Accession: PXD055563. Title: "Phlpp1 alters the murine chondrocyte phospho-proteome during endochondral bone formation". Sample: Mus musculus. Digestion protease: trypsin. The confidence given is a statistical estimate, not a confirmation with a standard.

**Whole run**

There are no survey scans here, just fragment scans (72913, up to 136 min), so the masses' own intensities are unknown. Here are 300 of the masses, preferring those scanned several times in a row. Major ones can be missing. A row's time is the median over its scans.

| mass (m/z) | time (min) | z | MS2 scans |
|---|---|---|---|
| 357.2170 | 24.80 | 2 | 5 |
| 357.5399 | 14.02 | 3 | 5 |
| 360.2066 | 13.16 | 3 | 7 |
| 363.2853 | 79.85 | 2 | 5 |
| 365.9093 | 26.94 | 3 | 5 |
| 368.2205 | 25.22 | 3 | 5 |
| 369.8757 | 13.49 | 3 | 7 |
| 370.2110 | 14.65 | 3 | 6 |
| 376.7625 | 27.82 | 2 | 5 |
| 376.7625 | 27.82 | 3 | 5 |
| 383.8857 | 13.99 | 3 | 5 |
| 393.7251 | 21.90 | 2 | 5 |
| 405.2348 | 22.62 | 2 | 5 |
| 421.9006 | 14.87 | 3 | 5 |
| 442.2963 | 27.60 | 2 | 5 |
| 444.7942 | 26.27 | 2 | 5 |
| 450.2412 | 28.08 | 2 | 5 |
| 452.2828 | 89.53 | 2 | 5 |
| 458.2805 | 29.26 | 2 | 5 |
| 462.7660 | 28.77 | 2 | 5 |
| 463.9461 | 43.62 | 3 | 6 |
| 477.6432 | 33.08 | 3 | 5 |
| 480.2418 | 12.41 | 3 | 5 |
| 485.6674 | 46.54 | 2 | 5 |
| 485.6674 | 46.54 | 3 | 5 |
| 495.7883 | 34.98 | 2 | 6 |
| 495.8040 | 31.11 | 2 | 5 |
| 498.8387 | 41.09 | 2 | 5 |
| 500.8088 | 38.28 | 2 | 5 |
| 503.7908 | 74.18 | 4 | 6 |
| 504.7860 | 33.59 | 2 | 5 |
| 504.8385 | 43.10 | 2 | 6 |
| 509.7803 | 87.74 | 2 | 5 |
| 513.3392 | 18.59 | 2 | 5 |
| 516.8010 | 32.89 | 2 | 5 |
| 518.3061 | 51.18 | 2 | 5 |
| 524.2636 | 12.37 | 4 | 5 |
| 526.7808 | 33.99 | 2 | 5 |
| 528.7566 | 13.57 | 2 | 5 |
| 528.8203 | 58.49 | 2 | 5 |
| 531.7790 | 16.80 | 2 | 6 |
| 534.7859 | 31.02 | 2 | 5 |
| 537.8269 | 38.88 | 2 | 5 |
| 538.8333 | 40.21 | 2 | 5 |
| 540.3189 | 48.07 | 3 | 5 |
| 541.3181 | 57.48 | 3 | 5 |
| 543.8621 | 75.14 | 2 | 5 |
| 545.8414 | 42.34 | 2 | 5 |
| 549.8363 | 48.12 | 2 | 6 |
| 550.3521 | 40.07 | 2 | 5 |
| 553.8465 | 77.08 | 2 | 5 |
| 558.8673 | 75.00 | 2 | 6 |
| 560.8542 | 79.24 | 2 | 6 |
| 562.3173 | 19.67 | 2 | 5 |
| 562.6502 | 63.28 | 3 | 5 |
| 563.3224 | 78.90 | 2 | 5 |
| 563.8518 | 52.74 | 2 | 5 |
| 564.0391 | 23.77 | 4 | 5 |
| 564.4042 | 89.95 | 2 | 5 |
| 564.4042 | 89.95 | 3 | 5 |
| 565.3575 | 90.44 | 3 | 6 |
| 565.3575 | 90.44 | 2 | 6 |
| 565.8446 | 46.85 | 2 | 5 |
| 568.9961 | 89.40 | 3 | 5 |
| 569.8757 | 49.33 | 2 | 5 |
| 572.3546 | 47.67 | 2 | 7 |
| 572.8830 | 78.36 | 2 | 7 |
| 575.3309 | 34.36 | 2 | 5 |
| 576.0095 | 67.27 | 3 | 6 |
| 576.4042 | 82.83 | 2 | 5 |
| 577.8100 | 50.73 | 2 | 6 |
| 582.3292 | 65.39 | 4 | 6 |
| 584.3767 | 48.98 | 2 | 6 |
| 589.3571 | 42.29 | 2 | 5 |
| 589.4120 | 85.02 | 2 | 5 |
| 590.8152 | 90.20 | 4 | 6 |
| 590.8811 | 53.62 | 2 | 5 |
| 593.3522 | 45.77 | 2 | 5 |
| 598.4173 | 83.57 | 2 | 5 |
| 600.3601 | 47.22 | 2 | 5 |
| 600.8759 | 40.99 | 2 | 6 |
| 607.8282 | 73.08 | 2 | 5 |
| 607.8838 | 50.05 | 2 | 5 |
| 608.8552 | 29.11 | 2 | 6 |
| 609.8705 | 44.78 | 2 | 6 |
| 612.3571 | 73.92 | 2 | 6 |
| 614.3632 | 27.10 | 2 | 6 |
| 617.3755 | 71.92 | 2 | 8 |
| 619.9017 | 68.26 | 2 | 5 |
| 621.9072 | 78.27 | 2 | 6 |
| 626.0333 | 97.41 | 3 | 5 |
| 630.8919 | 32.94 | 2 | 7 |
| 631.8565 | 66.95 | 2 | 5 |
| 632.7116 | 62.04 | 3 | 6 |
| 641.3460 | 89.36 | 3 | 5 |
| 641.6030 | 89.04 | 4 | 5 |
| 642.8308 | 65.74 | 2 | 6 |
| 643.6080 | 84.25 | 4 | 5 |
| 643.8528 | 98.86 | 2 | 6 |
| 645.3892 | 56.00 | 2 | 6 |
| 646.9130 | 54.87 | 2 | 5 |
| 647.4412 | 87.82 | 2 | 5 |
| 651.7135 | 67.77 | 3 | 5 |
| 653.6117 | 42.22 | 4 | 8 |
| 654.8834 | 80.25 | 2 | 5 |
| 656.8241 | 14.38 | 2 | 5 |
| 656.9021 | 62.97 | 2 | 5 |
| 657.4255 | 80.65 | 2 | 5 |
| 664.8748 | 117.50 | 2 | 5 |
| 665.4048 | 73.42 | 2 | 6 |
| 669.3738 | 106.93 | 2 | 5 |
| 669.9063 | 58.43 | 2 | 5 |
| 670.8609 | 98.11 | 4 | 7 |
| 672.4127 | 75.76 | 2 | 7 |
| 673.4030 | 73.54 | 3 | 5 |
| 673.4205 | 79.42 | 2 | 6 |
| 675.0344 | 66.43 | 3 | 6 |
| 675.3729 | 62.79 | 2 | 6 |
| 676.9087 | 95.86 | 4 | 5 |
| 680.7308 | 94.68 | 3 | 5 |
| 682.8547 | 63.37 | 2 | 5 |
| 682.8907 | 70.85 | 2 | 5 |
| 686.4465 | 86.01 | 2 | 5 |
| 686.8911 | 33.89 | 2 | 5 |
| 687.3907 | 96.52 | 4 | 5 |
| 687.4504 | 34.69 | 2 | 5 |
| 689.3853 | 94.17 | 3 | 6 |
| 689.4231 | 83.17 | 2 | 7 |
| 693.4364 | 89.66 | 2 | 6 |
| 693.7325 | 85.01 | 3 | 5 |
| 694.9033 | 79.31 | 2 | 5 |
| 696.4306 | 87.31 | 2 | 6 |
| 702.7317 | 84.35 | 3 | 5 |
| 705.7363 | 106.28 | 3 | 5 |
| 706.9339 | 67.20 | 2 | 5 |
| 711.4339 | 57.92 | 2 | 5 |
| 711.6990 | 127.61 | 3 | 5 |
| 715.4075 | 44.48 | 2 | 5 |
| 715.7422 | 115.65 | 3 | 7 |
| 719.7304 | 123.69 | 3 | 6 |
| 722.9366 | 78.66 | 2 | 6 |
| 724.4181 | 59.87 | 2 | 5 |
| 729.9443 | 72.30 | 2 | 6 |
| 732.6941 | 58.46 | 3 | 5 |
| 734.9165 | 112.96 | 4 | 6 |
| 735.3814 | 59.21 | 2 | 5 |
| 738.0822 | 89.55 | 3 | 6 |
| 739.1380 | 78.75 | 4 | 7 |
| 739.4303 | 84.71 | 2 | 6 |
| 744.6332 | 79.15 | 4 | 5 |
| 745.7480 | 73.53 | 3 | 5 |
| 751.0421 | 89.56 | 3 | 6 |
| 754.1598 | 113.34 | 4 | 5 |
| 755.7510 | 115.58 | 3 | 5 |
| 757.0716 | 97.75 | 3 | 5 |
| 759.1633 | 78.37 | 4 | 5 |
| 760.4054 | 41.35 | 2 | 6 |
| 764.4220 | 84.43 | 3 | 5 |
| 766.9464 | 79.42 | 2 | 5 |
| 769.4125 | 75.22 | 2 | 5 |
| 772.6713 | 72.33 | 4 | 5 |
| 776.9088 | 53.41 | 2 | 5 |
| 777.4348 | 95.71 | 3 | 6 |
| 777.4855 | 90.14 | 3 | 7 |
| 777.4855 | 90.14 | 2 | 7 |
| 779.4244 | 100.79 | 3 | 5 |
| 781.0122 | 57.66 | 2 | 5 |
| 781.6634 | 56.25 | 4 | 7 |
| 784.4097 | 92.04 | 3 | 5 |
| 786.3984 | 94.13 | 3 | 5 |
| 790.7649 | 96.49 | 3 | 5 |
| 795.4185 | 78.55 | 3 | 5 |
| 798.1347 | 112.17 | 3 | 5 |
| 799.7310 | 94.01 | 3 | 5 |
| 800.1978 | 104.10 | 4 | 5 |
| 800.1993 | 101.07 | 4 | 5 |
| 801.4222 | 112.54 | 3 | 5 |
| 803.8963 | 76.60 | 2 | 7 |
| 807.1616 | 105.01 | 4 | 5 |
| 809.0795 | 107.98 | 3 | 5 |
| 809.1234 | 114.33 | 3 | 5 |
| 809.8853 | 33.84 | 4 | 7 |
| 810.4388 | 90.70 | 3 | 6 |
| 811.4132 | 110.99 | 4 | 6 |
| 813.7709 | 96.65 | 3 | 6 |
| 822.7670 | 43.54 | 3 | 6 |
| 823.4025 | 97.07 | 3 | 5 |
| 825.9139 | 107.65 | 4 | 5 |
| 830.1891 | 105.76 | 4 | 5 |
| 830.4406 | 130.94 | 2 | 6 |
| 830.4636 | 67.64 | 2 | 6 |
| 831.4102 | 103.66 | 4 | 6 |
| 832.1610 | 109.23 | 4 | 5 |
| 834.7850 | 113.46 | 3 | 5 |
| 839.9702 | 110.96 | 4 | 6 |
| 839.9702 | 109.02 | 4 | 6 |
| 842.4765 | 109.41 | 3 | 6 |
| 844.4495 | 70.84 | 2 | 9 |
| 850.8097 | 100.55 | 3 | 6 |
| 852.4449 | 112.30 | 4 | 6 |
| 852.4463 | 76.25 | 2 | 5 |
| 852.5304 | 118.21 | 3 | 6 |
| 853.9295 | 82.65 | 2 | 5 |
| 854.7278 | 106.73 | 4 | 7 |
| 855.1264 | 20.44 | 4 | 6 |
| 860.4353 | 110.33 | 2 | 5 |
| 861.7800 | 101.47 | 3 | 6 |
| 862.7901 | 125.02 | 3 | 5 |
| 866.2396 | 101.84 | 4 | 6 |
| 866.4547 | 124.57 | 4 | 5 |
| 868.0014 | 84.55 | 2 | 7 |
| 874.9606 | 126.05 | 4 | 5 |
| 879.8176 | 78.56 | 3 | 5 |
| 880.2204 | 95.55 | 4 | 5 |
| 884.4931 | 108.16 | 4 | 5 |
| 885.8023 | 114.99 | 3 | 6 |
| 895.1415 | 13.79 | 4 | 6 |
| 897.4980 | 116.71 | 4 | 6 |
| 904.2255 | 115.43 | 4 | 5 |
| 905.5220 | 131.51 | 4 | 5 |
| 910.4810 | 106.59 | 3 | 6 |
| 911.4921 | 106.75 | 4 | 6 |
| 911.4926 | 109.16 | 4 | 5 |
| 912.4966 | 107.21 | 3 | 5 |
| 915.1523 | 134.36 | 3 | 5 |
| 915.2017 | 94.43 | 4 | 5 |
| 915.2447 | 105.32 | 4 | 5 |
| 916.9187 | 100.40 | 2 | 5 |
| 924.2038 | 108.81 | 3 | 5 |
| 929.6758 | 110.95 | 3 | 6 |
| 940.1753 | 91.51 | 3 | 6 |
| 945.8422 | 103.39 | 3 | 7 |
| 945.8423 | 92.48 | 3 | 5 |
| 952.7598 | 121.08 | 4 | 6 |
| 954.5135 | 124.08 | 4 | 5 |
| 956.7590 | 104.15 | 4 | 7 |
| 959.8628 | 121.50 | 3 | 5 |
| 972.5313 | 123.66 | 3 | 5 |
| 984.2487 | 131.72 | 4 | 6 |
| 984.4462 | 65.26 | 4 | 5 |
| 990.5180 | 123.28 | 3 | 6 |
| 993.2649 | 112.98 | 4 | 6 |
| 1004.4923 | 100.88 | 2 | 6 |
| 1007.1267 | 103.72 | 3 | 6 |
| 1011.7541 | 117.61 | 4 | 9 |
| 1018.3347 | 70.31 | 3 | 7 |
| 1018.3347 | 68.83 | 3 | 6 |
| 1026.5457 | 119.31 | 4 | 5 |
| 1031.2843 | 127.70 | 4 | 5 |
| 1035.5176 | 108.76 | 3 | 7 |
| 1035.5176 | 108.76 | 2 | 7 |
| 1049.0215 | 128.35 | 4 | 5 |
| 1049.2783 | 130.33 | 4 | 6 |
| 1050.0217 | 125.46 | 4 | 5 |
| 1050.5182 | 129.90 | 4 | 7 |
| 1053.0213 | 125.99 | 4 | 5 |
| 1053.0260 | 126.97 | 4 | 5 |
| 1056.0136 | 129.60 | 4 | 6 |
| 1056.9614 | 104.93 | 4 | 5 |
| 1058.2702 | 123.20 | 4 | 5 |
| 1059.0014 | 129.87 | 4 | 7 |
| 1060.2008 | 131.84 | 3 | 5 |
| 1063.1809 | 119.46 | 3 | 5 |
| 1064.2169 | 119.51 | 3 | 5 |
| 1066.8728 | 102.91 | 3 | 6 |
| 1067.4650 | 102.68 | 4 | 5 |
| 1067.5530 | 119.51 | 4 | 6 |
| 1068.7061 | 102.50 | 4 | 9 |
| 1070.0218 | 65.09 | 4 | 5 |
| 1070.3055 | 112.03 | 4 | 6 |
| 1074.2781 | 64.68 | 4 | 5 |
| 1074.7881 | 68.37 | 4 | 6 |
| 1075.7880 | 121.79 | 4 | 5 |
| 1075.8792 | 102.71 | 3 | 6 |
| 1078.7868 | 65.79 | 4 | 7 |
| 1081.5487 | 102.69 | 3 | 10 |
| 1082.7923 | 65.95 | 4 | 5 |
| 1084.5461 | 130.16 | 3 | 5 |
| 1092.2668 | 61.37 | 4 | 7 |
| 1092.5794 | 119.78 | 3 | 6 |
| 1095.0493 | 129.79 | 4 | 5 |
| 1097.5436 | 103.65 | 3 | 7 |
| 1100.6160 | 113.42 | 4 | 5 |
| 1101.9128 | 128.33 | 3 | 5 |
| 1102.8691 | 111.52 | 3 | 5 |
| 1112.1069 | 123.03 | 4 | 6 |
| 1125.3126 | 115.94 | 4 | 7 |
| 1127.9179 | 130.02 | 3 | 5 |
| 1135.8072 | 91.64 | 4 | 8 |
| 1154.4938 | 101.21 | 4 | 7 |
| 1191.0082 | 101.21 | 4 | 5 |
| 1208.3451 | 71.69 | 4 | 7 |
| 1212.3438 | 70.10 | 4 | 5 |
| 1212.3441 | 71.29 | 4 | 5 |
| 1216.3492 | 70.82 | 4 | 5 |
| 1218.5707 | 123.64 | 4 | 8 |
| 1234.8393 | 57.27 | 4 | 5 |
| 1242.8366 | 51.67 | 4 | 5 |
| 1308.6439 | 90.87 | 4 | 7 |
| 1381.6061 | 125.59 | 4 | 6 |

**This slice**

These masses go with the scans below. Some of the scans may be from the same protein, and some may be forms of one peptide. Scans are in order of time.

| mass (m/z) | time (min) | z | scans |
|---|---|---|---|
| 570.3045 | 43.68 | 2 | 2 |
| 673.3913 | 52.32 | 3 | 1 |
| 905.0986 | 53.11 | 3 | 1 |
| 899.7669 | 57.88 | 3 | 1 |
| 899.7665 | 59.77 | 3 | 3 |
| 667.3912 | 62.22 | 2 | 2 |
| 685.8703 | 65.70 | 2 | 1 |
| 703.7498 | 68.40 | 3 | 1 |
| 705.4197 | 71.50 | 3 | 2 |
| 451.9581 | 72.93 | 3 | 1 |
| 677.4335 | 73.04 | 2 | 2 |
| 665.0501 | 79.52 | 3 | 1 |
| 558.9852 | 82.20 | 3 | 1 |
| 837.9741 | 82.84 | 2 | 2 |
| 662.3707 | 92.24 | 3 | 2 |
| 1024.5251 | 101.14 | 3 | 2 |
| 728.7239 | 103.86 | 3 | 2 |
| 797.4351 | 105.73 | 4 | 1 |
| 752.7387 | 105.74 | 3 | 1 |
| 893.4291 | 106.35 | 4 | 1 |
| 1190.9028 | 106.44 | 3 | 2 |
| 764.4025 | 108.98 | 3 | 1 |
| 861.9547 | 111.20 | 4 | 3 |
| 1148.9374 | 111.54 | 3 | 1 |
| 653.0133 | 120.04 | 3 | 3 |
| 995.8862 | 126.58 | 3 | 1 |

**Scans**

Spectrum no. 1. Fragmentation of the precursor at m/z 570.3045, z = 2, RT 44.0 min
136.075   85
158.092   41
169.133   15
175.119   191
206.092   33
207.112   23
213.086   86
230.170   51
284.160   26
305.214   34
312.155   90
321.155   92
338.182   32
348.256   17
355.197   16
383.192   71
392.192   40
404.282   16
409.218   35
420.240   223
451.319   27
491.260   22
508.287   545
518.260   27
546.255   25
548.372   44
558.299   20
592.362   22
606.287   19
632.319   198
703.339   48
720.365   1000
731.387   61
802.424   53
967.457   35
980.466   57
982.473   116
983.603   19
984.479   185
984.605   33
Plausible peptides:
#1 [+304.2071]-DPDVAYR, 0.99
Peak assignments: 136.08: immonium Y; 158.09: y1-NH3; 175.12: y1; 213.09: internal-PD; 305.21: whole tag; 312.16: internal-PDV; 321.16: y2-NH3; 338.18: y2; 383.19: internal-PDVA; 392.19: y3-NH3; 409.22: y3; 420.24: b1; 491.26: y4-NH3; 508.29: y4; 546.26: internal-PDVAY; 606.29: y5-NH3; 632.32: b3; 703.34: y6-NH3; 720.37: y6; 731.39: b4; 802.42: b5

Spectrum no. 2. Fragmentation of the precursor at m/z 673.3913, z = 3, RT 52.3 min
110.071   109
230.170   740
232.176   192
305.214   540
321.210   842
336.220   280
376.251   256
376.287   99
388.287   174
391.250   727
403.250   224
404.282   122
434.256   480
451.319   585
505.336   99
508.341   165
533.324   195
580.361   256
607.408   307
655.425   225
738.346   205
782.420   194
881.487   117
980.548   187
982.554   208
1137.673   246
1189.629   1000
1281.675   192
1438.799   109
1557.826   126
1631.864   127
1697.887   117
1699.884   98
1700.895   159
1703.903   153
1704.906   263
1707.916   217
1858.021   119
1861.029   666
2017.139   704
Plausible peptides:
#1 [+304.2071]-EVGK[+304.2071]DVSDEK[+304.2071], 0.99
Peak assignments: 305.21: whole tag; 434.26: b1; 451.32: y1; 533.32: b2; 580.36: y2; 782.42: y4; 881.49: y5; 1137.67: b5; 1438.80: b8

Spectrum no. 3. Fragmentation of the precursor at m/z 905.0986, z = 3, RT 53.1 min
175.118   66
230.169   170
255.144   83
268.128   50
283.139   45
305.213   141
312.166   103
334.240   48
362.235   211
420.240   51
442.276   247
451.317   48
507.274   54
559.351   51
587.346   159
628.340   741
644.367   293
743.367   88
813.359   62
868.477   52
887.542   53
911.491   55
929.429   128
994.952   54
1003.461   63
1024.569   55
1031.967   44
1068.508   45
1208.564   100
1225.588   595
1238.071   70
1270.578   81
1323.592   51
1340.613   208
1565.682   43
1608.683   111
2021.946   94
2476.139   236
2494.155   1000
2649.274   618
Plausible peptides:
#1 [+304.2071]-GPQGPP[+15.9949]GLP[+15.9949]GDDGM[+15.9949]RGEDGEIGPR, 0.35
Peak assignments: 175.12: y1; 255.14: y2-NH3; 268.13: internal-GPP[+15.9949]; 283.14: internal-PQG; 305.21: whole tag; 312.17: y3-NH3; 334.24: a1; 362.24: b1; 442.28: y4; 559.35: a3; 587.35: b3; 628.34: y6; 644.37: b4; 743.37: y7; 911.49: b7; 929.43: y9; 1024.57: b8; 1068.51: y10-NH3; 1225.59: y12-CH4SO; 1340.61: y13-CH4SO; 2021.95: b18-CH4SO

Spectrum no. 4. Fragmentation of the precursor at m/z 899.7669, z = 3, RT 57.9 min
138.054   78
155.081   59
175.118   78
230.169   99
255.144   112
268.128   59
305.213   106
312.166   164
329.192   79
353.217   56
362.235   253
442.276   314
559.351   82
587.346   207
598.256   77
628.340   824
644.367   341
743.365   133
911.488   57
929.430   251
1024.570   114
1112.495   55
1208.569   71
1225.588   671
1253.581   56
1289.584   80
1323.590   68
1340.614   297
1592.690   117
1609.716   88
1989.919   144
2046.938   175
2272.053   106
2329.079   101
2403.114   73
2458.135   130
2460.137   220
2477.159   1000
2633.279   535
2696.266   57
Plausible peptides:
#1 [+304.2071]-GPQGPP[+15.9949]GLPGDDGM[+15.9949]RGEDGEIGPR, 0.35
#2 [+304.2071]-GPQGPP[+15.9949]GLP[+15.9949]GDDGMRGEDGEIGPR, 0.30
Peak assignments, taking the likeliest candidate: 155.08: internal-GP; 175.12: y1; 255.14: y2-NH3; 268.13: internal-GPP[+15.9949]; 305.21: whole tag; 312.17: y3-NH3; 329.19: y3; 362.24: b1; 442.28: y4; 559.35: a3; 587.35: b3; 628.34: y6; 644.37: b4; 743.37: y7; 911.49: b7; 929.43: y9; 1024.57: b8; 1225.59: y12-CH4SO; 1253.58: b23-NH3++; 1289.58: y12; 1340.61: y13-CH4SO; 1609.72: y16-CH4SO; 1989.92: y20-CH4SO; 2046.94: y21-CH4SO; 2272.05: y23-CH4SO

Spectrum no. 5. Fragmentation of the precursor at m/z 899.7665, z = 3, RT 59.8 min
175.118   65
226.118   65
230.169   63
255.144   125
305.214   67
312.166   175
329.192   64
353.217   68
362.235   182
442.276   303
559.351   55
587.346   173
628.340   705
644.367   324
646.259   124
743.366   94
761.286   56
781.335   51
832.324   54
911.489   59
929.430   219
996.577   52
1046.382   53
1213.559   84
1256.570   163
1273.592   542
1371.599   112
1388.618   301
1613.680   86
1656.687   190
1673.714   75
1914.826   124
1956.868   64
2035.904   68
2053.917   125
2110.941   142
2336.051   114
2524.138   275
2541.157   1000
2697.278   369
Plausible peptides:
#1 [+304.2071]-GPQGPP[+15.9949]GLP[+15.9949]GDDGMRGEDGEIGPR, 0.70
Peak assignments: 175.12: y1; 226.12: internal-PQ; 255.14: y2-NH3; 305.21: whole tag; 312.17: y3-NH3; 329.19: y3; 362.24: b1; 442.28: y4; 559.35: a3; 587.35: b3; 628.34: y6; 644.37: b4; 743.37: y7; 911.49: b7; 929.43: y9; 1213.56: b22++; 1256.57: y12-NH3; 1273.59: y12; 1371.60: y13-NH3; 1388.62: y13; 1656.69: y16-NH3; 1673.71: y16; 1956.87: y19; 2035.90: y20-H2O; 2053.92: y20; 2110.94: y21; 2336.05: y23; 2697.28: prec

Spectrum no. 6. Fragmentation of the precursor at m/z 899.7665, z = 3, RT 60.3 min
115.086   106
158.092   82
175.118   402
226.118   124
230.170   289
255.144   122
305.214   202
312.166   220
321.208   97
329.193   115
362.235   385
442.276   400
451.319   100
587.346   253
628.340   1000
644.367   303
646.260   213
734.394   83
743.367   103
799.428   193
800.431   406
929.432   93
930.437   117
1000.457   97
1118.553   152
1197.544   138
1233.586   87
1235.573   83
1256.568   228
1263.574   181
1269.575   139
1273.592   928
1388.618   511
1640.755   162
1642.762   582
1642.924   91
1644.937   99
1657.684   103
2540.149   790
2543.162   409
Plausible peptides:
#1 [+304.2071]-GPQGPP[+15.9949]GLP[+15.9949]GDDGMRGEDGEIGPR, 0.35
Peak assignments: 158.09: y1-NH3; 175.12: y1; 226.12: internal-PQ; 255.14: y2-NH3; 305.21: whole tag; 312.17: y3-NH3; 329.19: y3; 362.24: b1; 442.28: y4; 587.35: b3; 628.34: y6; 644.37: b4; 743.37: y7; 929.43: y9; 1256.57: y12-NH3; 1273.59: y12; 1388.62: y13

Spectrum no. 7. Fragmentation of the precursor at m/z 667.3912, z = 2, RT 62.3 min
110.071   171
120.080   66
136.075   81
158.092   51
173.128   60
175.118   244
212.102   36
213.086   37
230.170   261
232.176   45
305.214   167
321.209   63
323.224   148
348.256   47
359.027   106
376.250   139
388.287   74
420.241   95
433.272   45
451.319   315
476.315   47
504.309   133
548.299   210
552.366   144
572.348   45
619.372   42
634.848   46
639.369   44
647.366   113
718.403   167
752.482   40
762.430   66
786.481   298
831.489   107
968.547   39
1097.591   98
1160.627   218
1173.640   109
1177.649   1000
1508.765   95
Plausible peptides:
#1 [+304.2071]-QDLTVQGIR, 0.99
Peak assignments: 158.09: y1-NH3; 175.12: y1; 305.21: whole tag; 433.27: b1; 548.30: b2; 572.35: y5; 762.43: b4; 786.48: y7

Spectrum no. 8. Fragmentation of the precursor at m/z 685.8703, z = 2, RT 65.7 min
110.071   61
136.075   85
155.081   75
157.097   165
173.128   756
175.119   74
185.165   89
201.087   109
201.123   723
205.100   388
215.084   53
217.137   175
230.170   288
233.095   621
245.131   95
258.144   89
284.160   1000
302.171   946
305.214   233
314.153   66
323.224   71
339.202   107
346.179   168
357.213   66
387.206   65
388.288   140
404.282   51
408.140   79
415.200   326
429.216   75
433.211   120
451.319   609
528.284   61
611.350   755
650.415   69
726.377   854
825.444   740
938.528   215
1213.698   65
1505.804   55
Plausible peptides:
#1 TVTMIVDC[+57.0215]K[+304.2071], 0.99
Peak assignments: 173.13: a2; 201.12: b2; 205.10: internal-TM-CO; 215.08: internal-TM-H2O; 217.14: internal-MI-CO; 233.10: internal-TM; 245.13: internal-MI; 284.16: b3-H2O; 302.17: b3; 305.21: whole tag; 346.18: internal-TMI; 415.20: b4-H2O; 433.21: b4; 451.32: y1; 528.28: b5-H2O; 611.35: y2; 726.38: y3; 825.44: y4; 938.53: y5

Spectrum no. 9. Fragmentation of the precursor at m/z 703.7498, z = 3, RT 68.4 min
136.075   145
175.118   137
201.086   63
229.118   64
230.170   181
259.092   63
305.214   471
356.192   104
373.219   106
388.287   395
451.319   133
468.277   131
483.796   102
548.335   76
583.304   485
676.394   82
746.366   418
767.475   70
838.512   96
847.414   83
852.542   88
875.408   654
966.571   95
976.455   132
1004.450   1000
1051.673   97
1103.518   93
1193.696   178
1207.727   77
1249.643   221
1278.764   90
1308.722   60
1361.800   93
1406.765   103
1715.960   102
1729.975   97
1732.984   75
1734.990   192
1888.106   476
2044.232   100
Plausible peptides:
#1 [+304.2071]-K[+304.2071]DNIQAM[+15.9949]VIVPTR, 0.90
Peak assignments: 175.12: y1; 305.21: whole tag; 356.19: y3-NH3; 373.22: y3; 483.80: b3++; 767.48: y7-CH4SO; 838.51: y8-CH4SO; 852.54: b2; 966.57: y9-CH4SO; 1193.70: y11-CH4SO; 1207.73: b5; 1278.76: b6; 1308.72: y12-CH4SO; 1361.80: b7-CH4SO

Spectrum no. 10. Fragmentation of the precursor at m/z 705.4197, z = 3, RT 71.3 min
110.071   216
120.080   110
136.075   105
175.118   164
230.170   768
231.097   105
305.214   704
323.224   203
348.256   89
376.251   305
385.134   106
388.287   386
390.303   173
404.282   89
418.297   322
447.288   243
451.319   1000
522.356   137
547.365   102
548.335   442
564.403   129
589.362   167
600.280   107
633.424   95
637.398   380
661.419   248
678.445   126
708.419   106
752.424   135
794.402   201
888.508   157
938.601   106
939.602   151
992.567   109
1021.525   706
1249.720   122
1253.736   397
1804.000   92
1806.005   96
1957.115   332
Plausible peptides:
#1 [+304.2071]-AATIK[+304.2071]PGDDWK[+304.2071], 0.99
Peak assignments: 305.21: whole tag; 348.26: a1; 376.25: b1; 385.13: internal-PGDD; 447.29: b2; 451.32: y1; 547.37: b5++; 548.34: b3; 633.42: a4; 637.40: y2; 661.42: b4; 752.42: y3; 1021.53: y6

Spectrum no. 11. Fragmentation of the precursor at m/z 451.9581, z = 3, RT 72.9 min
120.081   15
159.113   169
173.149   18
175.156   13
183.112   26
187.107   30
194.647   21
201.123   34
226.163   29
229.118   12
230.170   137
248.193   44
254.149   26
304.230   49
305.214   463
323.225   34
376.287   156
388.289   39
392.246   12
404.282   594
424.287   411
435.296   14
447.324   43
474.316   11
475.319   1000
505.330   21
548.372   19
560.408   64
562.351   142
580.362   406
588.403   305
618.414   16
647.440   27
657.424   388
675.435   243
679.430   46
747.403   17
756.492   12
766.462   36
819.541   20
Plausible peptides:
#1 [+304.2071]-VAISVEK[+304.2071], 0.99
Peak assignments: 159.11: internal-SV-CO; 183.11: internal-IS-H2O; 187.11: internal-SV; 201.12: internal-IS; 226.16: y1++; 229.12: internal-VE; 305.21: whole tag; 376.29: a1; 404.28: b1; 447.32: a2; 475.32: b2; 560.41: a3; 562.35: y2-H2O; 580.36: y2; 588.40: b3; 647.44: a4; 657.42: b4-H2O; 675.44: b4; 679.43: y3; 756.49: b5-H2O; 766.46: y4

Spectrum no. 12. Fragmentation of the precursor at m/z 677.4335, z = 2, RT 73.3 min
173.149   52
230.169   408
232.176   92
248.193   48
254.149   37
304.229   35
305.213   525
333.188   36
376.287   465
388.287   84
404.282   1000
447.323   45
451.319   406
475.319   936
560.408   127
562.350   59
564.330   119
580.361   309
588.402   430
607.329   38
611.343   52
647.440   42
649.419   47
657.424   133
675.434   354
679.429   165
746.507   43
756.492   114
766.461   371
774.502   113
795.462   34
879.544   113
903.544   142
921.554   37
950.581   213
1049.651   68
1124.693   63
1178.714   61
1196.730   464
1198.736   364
Same neutral mass as scan 11, at another charge and at about the same time. The peaks in common include that scan's b1, b2, b3, b4, y2, y3 and y4.
Plausible peptides:
#1 [+304.2071]-VAISVEK[+304.2071], 0.99
Peak assignments: 305.21: whole tag; 376.29: a1; 404.28: b1; 447.32: a2; 451.32: y1; 475.32: b2; 560.41: a3; 562.35: y2-H2O; 580.36: y2; 588.40: b3; 647.44: a4; 657.42: b4-H2O; 675.43: b4; 679.43: y3; 746.51: a5; 756.49: b5-H2O; 766.46: y4; 774.50: b5; 879.54: y5; 903.54: b6; 950.58: y6

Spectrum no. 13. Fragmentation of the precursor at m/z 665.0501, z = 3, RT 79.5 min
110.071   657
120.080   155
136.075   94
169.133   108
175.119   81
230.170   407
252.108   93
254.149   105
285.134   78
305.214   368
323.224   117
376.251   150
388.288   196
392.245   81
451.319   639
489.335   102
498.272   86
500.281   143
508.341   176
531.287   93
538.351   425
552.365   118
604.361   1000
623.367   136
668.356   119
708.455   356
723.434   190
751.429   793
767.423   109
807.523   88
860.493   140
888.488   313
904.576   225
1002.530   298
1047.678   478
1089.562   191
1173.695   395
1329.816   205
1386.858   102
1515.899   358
Plausible peptides:
#1 [+304.2071]-ALDFHNSPVGISK[+304.2071], 0.99
Peak assignments: 110.07: immonium H; 120.08: immonium F; 252.11: internal-HN; 254.15: internal-PVG; 285.13: internal-FH; 305.21: whole tag; 376.25: b1; 451.32: y1; 489.34: b2; 538.35: y2; 604.36: b3; 708.46: y4; 723.43: a4; 751.43: b4; 807.52: y5; 860.49: a5; 888.49: b5; 904.58: y6; 1002.53: b6; 1089.56: b7

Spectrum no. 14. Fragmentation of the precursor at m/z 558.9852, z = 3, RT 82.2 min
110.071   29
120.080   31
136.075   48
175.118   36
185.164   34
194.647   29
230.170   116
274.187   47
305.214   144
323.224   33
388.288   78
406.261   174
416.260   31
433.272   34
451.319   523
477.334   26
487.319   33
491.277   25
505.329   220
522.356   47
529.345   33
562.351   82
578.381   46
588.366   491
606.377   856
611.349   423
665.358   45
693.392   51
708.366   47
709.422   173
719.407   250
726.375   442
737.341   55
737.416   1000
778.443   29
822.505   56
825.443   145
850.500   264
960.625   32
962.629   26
Against scan 8, the neutral mass is about 304.21 Da heavier. Shared peaks include scan 8's y1, y2, y3 and y4. Moved by the same mass: scan 8's b2 to 505.33, b3 to 606.38, b4 to 737.42.
Plausible peptides:
#1 [+304.2071]-TVTMIVDC[+57.0215]K[+304.2071], 0.99
Peak assignments: 305.21: whole tag; 406.26: b1; 451.32: y1; 477.33: a2; 487.32: b2-H2O; 505.33: b2; 578.38: a3; 588.37: b3-H2O; 606.38: b3; 611.35: y2; 708.37: y3-H2O; 709.42: a4; 719.41: b4-H2O; 726.38: y3; 737.42: b4; 822.51: a5; 825.44: y4; 850.50: b5

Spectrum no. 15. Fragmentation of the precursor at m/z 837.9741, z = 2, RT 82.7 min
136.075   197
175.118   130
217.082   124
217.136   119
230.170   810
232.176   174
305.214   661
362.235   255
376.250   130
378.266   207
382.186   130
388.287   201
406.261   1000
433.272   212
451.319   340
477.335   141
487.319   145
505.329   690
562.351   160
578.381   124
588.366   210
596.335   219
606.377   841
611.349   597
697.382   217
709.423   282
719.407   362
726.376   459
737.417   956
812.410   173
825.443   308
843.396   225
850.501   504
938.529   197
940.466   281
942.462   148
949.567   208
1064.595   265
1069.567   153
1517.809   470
Same neutral mass as scan 14, at another charge. Recurring here: scan 14's b2, b3, b4, b5, y1, y2, y3 and y4.
Plausible peptides:
#1 [+304.2071]-TVTMIVDC[+57.0215]K[+304.2071], 0.99
Peak assignments: 305.21: whole tag; 378.27: a1; 406.26: b1; 451.32: y1; 477.34: a2; 487.32: b2-H2O; 505.33: b2; 578.38: a3; 588.37: b3-H2O; 606.38: b3; 611.35: y2; 709.42: a4; 719.41: b4-H2O; 726.38: y3; 737.42: b4; 825.44: y4; 850.50: b5; 938.53: y5; 949.57: b6; 1064.60: b7; 1069.57: y6

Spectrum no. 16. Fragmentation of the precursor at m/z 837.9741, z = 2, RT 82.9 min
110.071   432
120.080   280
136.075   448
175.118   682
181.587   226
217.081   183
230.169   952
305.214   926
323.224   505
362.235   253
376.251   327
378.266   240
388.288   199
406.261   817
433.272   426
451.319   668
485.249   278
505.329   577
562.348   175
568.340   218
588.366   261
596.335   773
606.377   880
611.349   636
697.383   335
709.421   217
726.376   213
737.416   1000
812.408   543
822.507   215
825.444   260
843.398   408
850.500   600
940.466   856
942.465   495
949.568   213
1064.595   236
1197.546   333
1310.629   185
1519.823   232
Same precursor as scan 15 and at about the same time. Shared peaks include scan 15's b4, b5, b6, b7, y1, y2, y3 and y4.
Plausible peptides:
#1 [+304.2071]-TVTMIVDC[+57.0215]K[+304.2071], 0.99
Peak assignments: 305.21: whole tag; 378.27: a1; 406.26: b1; 451.32: y1; 505.33: b2; 588.37: b3-H2O; 606.38: b3; 611.35: y2; 709.42: a4; 726.38: y3; 737.42: b4; 822.51: a5; 825.44: y4; 850.50: b5; 949.57: b6; 1064.60: b7

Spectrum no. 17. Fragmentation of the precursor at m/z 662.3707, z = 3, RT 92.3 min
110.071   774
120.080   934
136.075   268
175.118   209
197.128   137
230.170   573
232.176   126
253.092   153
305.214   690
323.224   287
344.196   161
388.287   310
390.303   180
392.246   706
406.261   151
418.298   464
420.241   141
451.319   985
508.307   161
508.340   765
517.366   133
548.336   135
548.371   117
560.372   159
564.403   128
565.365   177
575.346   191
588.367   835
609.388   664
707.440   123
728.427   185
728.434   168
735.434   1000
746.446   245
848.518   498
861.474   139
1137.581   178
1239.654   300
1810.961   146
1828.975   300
Plausible peptides:
#1 [+304.2071]-SPVFLFEDHTGK[+304.2071], 0.99
Peak assignments: 110.07: immonium H; 120.08: immonium F; 197.13: internal-PV; 253.09: internal-DH; 305.21: whole tag; 344.20: internal-PVF; 392.25: b1; 451.32: y1; 508.34: y2; 560.37: a3; 588.37: b3; 609.39: y3; 707.44: a4; 728.43: y4-H2O; 735.43: b4; 746.45: y4; 848.52: b5; 861.47: y5; 1137.58: y7; 1239.65: b8

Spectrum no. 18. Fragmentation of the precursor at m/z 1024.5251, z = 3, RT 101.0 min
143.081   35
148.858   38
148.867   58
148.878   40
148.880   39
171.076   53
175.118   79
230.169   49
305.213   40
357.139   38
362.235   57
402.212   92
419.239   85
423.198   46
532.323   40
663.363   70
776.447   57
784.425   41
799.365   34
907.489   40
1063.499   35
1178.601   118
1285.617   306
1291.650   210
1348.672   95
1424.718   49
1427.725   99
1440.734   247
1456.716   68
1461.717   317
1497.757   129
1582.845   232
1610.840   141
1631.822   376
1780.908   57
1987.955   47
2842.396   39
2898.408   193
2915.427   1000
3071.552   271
Plausible peptides:
#1 [+304.2071]-GP[+15.9949]P[+15.9949]GRP[+15.9949]GLP[+15.9949]GADGLP[+15.9949]GP[+15.9949]P[+15.9949]GTMLMLPFR, 0.75
Peak assignments: 143.08: internal-P[+15.9949]G-CO; 171.08: internal-P[+15.9949]G; 175.12: y1; 305.21: whole tag; 357.14: internal-P[+15.9949]GAD; 362.24: b1; 402.21: y3-NH3; 419.24: y3; 532.32: y4; 663.36: y5; 776.45: y6; 784.43: b5-NH3; 907.49: y7; 1178.60: y10; 1291.65: y11; 1348.67: y12; 1440.73: b12; 1461.72: y13; 1497.76: b13; 1582.85: a14; 1610.84: b14; 1631.82: y15; 1780.91: b16; 1987.96: y19; 3071.55: prec

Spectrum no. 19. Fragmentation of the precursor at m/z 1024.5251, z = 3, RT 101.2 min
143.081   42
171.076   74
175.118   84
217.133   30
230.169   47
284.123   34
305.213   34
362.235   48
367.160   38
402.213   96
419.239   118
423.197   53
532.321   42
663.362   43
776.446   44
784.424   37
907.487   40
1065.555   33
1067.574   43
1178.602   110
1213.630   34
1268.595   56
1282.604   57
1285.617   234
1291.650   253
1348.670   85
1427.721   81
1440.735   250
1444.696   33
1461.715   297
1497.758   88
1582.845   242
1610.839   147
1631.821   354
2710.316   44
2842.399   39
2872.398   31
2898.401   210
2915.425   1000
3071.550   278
Plausible peptides:
#1 [+304.2071]-GP[+15.9949]P[+15.9949]GRP[+15.9949]GLP[+15.9949]GADGLP[+15.9949]GP[+15.9949]P[+15.9949]GTMLMLPFR, 0.40
Peak assignments: 143.08: internal-P[+15.9949]G-CO; 171.08: internal-P[+15.9949]G; 175.12: y1; 284.12: internal-P[+15.9949]P[+15.9949]G; 305.21: whole tag; 362.24: b1; 402.21: y3-NH3; 419.24: y3; 532.32: y4; 663.36: y5; 776.45: y6; 784.42: b5-NH3; 907.49: y7; 1065.56: y9; 1067.57: b8-NH3; 1178.60: y10; 1291.65: y11; 1348.67: y12; 1440.74: b12; 1444.70: y13-NH3; 1461.72: y13; 1497.76: b13; 1582.85: a14; 1610.84: b14; 1631.82: y15; 2710.32: y26; 3071.55: prec

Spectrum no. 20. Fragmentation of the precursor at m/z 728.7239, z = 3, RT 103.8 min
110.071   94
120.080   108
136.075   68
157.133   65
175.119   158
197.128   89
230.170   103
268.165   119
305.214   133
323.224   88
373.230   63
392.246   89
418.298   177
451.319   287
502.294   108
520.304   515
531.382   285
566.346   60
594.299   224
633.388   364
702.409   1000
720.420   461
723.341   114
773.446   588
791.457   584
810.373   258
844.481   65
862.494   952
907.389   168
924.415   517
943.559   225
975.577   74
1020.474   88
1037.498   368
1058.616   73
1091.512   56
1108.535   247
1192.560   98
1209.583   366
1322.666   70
Plausible peptides:
#1 [+304.2071]-SQLSAAITALNSESNFAR, 0.99
Peak assignments: 120.08: immonium F; 175.12: y1; 305.21: whole tag; 392.25: b1; 502.29: b2-H2O; 520.30: b2; 594.30: y5; 633.39: b3; 702.41: b4-H2O; 720.42: b4; 723.34: y6; 773.45: b5-H2O; 791.46: b5; 810.37: y7; 844.48: b6-H2O; 862.49: b6; 907.39: y8-NH3; 924.42: y8; 975.58: b7; 1020.47: y9-NH3; 1037.50: y9; 1058.62: b8-H2O; 1091.51: y10-NH3; 1108.54: y10; 1192.56: y11-NH3; 1209.58: y11; 1322.67: y12

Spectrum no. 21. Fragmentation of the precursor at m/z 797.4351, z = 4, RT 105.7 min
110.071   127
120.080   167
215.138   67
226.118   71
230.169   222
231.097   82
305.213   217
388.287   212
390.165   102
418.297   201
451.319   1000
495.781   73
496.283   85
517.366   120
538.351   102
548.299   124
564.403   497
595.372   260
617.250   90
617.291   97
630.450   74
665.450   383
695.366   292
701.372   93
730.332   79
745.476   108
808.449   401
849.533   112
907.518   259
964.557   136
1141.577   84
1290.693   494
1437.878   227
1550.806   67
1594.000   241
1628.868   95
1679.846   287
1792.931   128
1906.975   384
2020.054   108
Plausible peptides:
#1 FMNSHLQK[+304.2071]PYEINLMEELTLK[+304.2071], 0.99
Peak assignments: 110.07: immonium H; 120.08: immonium F; 215.14: internal-LT; 305.21: whole tag; 390.17: internal-PYE; 451.32: y1; 564.40: y2; 617.25: b5; 617.29: internal-PYEIN; 665.45: y3; 730.33: b6; 1290.69: b8; 1550.81: b10; 1679.85: b11; 1792.93: b12; 1906.98: b13; 2020.05: b14

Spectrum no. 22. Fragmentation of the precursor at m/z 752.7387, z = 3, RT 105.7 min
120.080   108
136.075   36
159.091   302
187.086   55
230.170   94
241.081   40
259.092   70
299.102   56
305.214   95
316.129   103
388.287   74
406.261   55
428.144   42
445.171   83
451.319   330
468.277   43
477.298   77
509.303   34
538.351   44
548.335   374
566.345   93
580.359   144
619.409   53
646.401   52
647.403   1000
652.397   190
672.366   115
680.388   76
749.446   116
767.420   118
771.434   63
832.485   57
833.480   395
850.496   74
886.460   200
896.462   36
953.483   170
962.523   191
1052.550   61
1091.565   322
Plausible peptides:
#1 [+304.2071]-TAAVWEEIVGESNDK[+304.2071], 0.99
Peak assignments: 159.09: immonium W; 241.08: internal-EE-H2O; 259.09: internal-EE; 305.21: whole tag; 316.13: internal-WE; 406.26: b1; 445.17: internal-WEE; 451.32: y1; 477.30: b2; 548.34: b3; 566.35: y2; 619.41: a4; 647.40: b4; 680.39: y3; 767.42: y4; 833.48: b5; 896.46: y5; 953.48: y6; 962.52: b6; 1052.55: y7; 1091.57: b7

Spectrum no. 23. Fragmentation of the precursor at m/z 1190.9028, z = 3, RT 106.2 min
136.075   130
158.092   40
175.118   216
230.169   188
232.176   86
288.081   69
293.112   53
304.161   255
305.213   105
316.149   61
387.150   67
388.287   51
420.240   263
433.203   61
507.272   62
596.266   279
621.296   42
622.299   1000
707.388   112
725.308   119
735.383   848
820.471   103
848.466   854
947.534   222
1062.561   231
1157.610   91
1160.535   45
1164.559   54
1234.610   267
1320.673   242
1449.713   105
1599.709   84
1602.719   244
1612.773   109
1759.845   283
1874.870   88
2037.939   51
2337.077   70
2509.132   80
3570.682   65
Plausible peptides:
#1 [+304.2071]-DSDLLVDGDLGEYDFYEYK[+304.2071]EYEER, 0.99
Peak assignments: 136.08: immonium Y; 158.09: y1-NH3; 175.12: y1; 288.08: internal-DGD; 293.11: internal-EY; 304.16: y2; 305.21: whole tag; 316.15: internal-SDL; 387.15: internal-VDGD; 420.24: b1; 433.20: y3; 507.27: b2; 596.27: y4; 622.30: b3; 707.39: a4; 725.31: y5; 735.38: b4; 820.47: a5; 848.47: b5; 947.53: b6; 1062.56: b7; 1157.61: y6; 1160.54: y15-NH3++; 1234.61: b9; 1320.67: y7; 1449.71: y8; 1612.77: y9; 1759.85: y10; 1874.87: y11; 2037.94: y12; 2337.08: y15; 2509.13: y17; 3570.68: prec

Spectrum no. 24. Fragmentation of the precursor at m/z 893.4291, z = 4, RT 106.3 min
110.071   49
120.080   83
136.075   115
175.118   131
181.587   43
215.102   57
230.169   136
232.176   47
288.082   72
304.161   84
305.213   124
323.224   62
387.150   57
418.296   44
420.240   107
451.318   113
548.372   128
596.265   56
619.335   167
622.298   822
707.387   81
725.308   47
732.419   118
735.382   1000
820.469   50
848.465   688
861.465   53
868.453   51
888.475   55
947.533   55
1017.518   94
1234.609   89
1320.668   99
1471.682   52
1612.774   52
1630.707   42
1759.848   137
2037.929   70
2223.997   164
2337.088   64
Same neutral mass as scan 23, at another charge and at about the same time. The peaks in common include that scan's y2, y4, y5, y7, y9, y10, y12 and y15.
Plausible peptides:
#1 [+304.2071]-DSDLLVDGDLGEYDFYEYK[+304.2071]EYEER, 0.99
Peak assignments: 120.08: immonium F; 136.08: immonium Y; 175.12: y1; 215.10: internal-VD; 288.08: internal-DGD; 304.16: y2; 305.21: whole tag; 387.15: internal-VDGD; 420.24: b1; 596.27: y4; 622.30: b3; 707.39: a4; 725.31: y5; 735.38: b4; 820.47: a5; 848.47: b5; 888.48: internal-YEYK[+304.2071]; 947.53: b6; 1234.61: b9; 1320.67: y7; 1612.77: y9; 1759.85: y10; 2037.93: y12; 2224.00: y14; 2337.09: y15

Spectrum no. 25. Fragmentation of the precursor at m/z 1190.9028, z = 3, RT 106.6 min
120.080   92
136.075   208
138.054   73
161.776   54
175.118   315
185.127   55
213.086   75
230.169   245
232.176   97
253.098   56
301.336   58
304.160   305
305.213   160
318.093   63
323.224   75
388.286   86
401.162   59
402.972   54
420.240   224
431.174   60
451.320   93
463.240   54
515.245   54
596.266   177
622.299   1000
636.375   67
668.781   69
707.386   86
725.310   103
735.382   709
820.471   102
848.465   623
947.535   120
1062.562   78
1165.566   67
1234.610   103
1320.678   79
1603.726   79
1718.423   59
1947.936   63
Same precursor as scan 23 and at about the same time. The peaks in common include that scan's b6, b7, b9, y1, y2, y4, y5 and y7.
Plausible peptides:
#1 [+304.2071]-DSDLLVDGDLGEYDFYEYK[+304.2071]EYEER, 0.99
Peak assignments: 120.08: immonium F; 136.08: immonium Y; 175.12: y1; 304.16: y2; 305.21: whole tag; 420.24: b1; 596.27: y4; 622.30: b3; 707.39: a4; 725.31: y5; 735.38: b4; 820.47: a5; 848.47: b5; 947.54: b6; 1062.56: b7; 1234.61: b9; 1320.68: y7

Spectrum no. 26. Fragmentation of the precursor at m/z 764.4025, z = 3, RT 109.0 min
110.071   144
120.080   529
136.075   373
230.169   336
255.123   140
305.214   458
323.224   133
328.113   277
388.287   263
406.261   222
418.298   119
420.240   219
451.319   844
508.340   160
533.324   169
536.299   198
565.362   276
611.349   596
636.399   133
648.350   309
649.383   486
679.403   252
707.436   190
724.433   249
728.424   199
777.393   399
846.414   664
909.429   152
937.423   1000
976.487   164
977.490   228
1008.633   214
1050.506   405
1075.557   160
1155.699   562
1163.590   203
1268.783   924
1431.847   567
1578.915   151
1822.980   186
Plausible peptides:
#1 [+304.2071]-DIDEC[+57.0215]ILFGAEIC[+57.0215]K[+304.2071], 0.99
Peak assignments: 120.08: immonium F; 305.21: whole tag; 420.24: b1; 451.32: y1; 533.32: b2; 611.35: y2; 648.35: b3; 724.43: y3; 777.39: b4; 909.43: a5; 937.42: b5; 1050.51: b6; 1163.59: b7
Looks chimeric with: [+304.2071]-K[+304.2071]DGVFLYFEDNAGVIVNNK[+304.2071] (4+), giving 565.36: y2; 679.40: y3; 1008.63: b4; 1155.70: b5; 1268.78: b6; 1431.85: b7; 1578.92: b8; 1822.98: b10

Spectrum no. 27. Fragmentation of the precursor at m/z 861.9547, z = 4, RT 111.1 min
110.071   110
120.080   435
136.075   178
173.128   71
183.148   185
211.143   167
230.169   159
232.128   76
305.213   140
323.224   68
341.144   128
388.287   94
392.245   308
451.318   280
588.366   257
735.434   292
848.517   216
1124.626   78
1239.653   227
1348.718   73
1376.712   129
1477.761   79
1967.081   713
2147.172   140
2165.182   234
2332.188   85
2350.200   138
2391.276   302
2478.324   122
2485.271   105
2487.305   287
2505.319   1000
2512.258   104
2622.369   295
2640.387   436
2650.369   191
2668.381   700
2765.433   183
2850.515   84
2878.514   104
Compared with scan 17, the neutral mass is about 1459.70 Da heavier. Shared peaks include that scan's b1, b3, b4, b5 and b8.
Plausible peptides:
#1 [+304.2071]-SPVFLFEDHTGK[+304.2071]PTPENYPLFSTVN, 0.99
Peak assignments: 110.07: immonium H; 120.08: immonium F; 136.08: immonium Y; 183.15: internal-PL-CO; 211.14: internal-PL; 232.13: y2; 305.21: whole tag; 341.14: internal-PEN; 392.25: b1; 588.37: b3; 735.43: b4; 848.52: b5; 1124.63: b7; 1239.65: b8; 1348.72: a9; 1376.71: b9; 1477.76: b10; 1967.08: b12; 2147.17: b14-H2O; 2165.18: b14; 2391.28: b16; 2487.31: b17-H2O; 2505.32: b17; 2640.39: a18; 2650.37: b18-H2O; 2668.38: b18; 2765.43: b19; 2850.52: a20; 2878.51: b20

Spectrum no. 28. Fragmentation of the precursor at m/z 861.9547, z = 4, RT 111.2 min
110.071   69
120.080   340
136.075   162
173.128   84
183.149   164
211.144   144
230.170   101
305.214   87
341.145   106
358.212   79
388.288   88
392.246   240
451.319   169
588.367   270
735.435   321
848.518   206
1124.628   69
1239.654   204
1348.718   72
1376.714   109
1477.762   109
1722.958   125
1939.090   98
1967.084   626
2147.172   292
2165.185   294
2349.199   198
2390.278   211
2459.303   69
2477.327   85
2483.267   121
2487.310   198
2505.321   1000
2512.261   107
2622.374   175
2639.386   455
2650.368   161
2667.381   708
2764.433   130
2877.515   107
The same precursor as scan 27 and at about the same time. Recurring here: that scan's b5, b7, b8, b9, b10, b12, b14 and b17.
Plausible peptides:
#1 [+304.2071]-SPVFLFEDHTGK[+304.2071]PTPENYPLFSTVN, 0.90
Peak assignments: 110.07: immonium H; 120.08: immonium F; 136.08: immonium Y; 183.15: internal-PL-CO; 211.14: internal-PL; 305.21: whole tag; 341.15: internal-PEN; 358.21: internal-PLF; 392.25: b1; 588.37: b3; 735.44: b4; 848.52: b5; 1124.63: b7; 1239.65: b8; 1348.72: a9; 1376.71: b9; 1477.76: b10; 1939.09: a12; 1967.08: b12; 2147.17: b14-H2O; 2165.19: b14; 2477.33: a17; 2487.31: b17-H2O; 2505.32: b17; 2650.37: b18-H2O

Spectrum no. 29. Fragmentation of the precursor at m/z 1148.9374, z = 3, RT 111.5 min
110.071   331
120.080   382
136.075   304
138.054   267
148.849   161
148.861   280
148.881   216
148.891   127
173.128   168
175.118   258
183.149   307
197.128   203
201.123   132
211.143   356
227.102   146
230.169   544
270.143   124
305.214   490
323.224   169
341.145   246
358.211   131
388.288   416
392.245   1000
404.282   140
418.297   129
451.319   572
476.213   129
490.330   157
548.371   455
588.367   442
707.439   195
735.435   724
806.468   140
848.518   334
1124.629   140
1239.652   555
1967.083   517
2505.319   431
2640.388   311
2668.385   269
Same neutral mass as scan 27, at another charge and at about the same time. Shared peaks include scan 27's b3, b4, b5, b7, b8, b12, b17 and b18.
Plausible peptides:
#1 [+304.2071]-SPVFLFEDHTGK[+304.2071]PTPENYPLFSTVN, 0.90
Peak assignments: 110.07: immonium H; 120.08: immonium F; 136.08: immonium Y; 173.13: internal-TV-CO; 183.15: internal-PL-CO; 197.13: internal-PV; 201.12: internal-TV; 211.14: internal-PL; 227.10: internal-PE; 305.21: whole tag; 341.15: internal-PEN; 358.21: internal-PLF; 392.25: b1; 490.33: internal-GK[+304.2071]; 588.37: b3; 707.44: a4; 735.44: b4; 848.52: b5; 1124.63: b7; 1239.65: b8; 1967.08: b12; 2505.32: b17; 2640.39: a18; 2668.39: b18

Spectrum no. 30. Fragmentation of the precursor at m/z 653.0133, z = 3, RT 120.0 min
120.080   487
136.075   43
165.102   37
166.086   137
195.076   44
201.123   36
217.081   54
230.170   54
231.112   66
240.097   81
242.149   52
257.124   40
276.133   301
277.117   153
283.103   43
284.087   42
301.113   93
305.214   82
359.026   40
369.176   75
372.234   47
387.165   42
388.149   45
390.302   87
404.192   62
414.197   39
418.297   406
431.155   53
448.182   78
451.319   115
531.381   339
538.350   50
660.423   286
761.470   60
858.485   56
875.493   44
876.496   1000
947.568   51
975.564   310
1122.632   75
Plausible peptides:
#1 [+304.2071]-ILETDVFQGDIQQF, 0.99
Peak assignments: 120.08: immonium F; 166.09: y1; 217.08: internal-TD; 242.15: internal-IQ; 257.12: internal-QQ; 276.13: y2-H2O; 277.12: y2-NH3; 301.11: internal-QGD; 305.21: whole tag; 390.30: a1; 404.19: y3-H2O; 414.20: internal-QGDI; 418.30: b1; 448.18: internal-FQGD; 531.38: b2; 660.42: b3; 761.47: b4; 858.49: b5-H2O; 876.50: b5; 947.57: a6; 975.56: b6; 1122.63: b7

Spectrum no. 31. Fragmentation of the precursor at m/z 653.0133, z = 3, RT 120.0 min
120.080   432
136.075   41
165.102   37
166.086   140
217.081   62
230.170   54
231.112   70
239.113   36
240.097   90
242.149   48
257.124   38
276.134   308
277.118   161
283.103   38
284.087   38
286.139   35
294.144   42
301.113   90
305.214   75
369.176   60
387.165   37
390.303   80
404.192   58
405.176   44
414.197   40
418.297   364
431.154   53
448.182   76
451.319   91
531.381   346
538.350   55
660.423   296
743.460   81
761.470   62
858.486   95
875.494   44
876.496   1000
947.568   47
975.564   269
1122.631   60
Same precursor as scan 30 and at about the same time. Recurring here: scan 30's b1, b2, b3, b4, b5, b6, b7 and y1.
Plausible peptides:
#1 [+304.2071]-ILETDVFQGDIQQF, 0.99
Peak assignments: 120.08: immonium F; 166.09: y1; 217.08: internal-TD; 242.15: internal-IQ; 257.12: internal-QQ; 276.13: y2-H2O; 277.12: y2-NH3; 286.14: internal-GDI; 294.14: y2; 301.11: internal-QGD; 305.21: whole tag; 390.30: a1; 404.19: y3-H2O; 405.18: y3-NH3; 414.20: internal-QGDI; 418.30: b1; 448.18: internal-FQGD; 531.38: b2; 660.42: b3; 743.46: b4-H2O; 761.47: b4; 858.49: b5-H2O; 876.50: b5; 947.57: a6; 975.56: b6; 1122.63: b7

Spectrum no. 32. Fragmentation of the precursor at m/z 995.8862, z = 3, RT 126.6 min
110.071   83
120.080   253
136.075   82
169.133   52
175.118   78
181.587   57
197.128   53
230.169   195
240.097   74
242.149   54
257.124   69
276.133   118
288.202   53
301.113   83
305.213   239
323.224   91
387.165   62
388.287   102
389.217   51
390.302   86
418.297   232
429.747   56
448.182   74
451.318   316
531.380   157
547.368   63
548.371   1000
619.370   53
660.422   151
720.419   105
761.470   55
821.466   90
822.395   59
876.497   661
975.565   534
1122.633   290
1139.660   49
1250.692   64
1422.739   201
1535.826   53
Relative to scan 30, this peptide measures about 1028.62 Da heavier. The peaks in common include scan 30's b1, b2, b3, b4, b5, b6 and b7.
Plausible peptides:
#1 [+304.2071]-ILETDVFQGDIQQFLITGDPK[+304.2071], 0.99
Peak assignments: 120.08: immonium F; 242.15: internal-IQ; 257.12: internal-QQ; 276.13: internal-FQ; 301.11: internal-QGD; 305.21: whole tag; 389.22: internal-QFL; 390.30: a1; 418.30: b1; 448.18: internal-FQGD; 451.32: y1; 531.38: b2; 548.37: y2; 660.42: b3; 720.42: y4; 761.47: b4; 821.47: y5; 876.50: b5; 975.57: b6; 1122.63: b7; 1250.69: b8; 1422.74: b10; 1535.83: b11

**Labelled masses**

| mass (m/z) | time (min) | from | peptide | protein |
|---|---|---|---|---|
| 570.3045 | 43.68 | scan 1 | [+304.2071]-DPDVAYR | Col11a1 |
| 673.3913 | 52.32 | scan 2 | [+304.2071]-EVGK[+304.2071]DVSDEK[+304.2071] | Cs |
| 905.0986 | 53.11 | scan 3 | [+304.2071]-GPQGPP[+15.9949]GLP[+15.9949]GDDGM[+15.9949]RGEDGEIGPR (only a guess) | Col11a1, if the peptide is right |
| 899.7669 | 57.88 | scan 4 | [+304.2071]-GPQGPP[+15.9949]GLPGDDGM[+15.9949]RGEDGEIGPR (only a guess) | Col11a1, if the peptide is right |
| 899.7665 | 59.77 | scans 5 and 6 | [+304.2071]-GPQGPP[+15.9949]GLP[+15.9949]GDDGMRGEDGEIGPR (uncertain) | Col11a1, if the peptide is right |
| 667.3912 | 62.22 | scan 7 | [+304.2071]-QDLTVQGIR | Leng8 |
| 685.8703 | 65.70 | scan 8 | TVTMIVDC[+57.0215]K[+304.2071] | Col11a1 |
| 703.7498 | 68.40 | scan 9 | [+304.2071]-K[+304.2071]DNIQAM[+15.9949]VIVPTR | Ddx6 |
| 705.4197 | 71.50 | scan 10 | [+304.2071]-AATIK[+304.2071]PGDDWK[+304.2071] | Ddx6 |
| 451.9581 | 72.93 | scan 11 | [+304.2071]-VAISVEK[+304.2071] | Col11a1 |
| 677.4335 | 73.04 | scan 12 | [+304.2071]-VAISVEK[+304.2071] | Col11a1 |
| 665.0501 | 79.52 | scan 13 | [+304.2071]-ALDFHNSPVGISK[+304.2071] | Col11a1 |
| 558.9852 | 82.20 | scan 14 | [+304.2071]-TVTMIVDC[+57.0215]K[+304.2071] | Col11a1 |
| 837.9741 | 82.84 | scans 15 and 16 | [+304.2071]-TVTMIVDC[+57.0215]K[+304.2071] | Col11a1 |
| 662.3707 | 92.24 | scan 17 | [+304.2071]-SPVFLFEDHTGK[+304.2071] | Col11a1 |
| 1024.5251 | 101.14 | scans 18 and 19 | [+304.2071]-GP[+15.9949]P[+15.9949]GRP[+15.9949]GLP[+15.9949]GADGLP[+15.9949]GP[+15.9949]P[+15.9949]GTMLMLPFR (uncertain) | Col11a1 (or a close relative), if the peptide is right |
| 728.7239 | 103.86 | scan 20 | [+304.2071]-SQLSAAITALNSESNFAR | Cs |
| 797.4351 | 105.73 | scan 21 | FMNSHLQK[+304.2071]PYEINLMEELTLK[+304.2071] | Ddx6 |
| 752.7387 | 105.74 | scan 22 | [+304.2071]-TAAVWEEIVGESNDK[+304.2071] | Seh1l |
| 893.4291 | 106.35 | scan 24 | [+304.2071]-DSDLLVDGDLGEYDFYEYK[+304.2071]EYEER | Col11a1 |
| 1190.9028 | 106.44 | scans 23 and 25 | [+304.2071]-DSDLLVDGDLGEYDFYEYK[+304.2071]EYEER | Col11a1 |
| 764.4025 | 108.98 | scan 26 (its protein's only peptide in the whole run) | [+304.2071]-DIDEC[+57.0215]ILFGAEIC[+57.0215]K[+304.2071] | Ltbp3 (rests on one peptide) |
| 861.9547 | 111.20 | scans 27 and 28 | [+304.2071]-SPVFLFEDHTGK[+304.2071]PTPENYPLFSTVN | Col11a1 |
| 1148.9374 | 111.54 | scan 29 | [+304.2071]-SPVFLFEDHTGK[+304.2071]PTPENYPLFSTVN | Col11a1 |
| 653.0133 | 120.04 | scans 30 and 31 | [+304.2071]-ILETDVFQGDIQQF | Col11a1 |
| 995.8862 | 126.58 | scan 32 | [+304.2071]-ILETDVFQGDIQQFLITGDPK[+304.2071] | Col11a1 |

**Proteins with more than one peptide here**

- Scans 1, 8, 11, 12, 13, 14, 15, 16, 17, 23, 24, 25, 27, 28, 29, 30, 31 and 32: 9 peptides of Collagen alpha-1(XI) chain (Col11a1, Q61245). These scans cover residues 43-55, 68-74, 133-157, 166-172, 174-182, 209-229 and 367-390 of its 1804 residues. Scans 3, 4, 5, 6, 18 and 19 may belong here too.
- Scans 2 and 20: 2 peptides of Citrate synthase, mitochondrial (Cs, Q9CZU6). These scans cover residues 166-183 and 318-327 of its 464 residues.
- Scans 9, 10 and 21: 3 peptides of Probable ATP-dependent RNA helicase DDX6 (Ddx6, P54823). These scans cover residues 63-73, 162-174 and 287-307 of its 483 residues.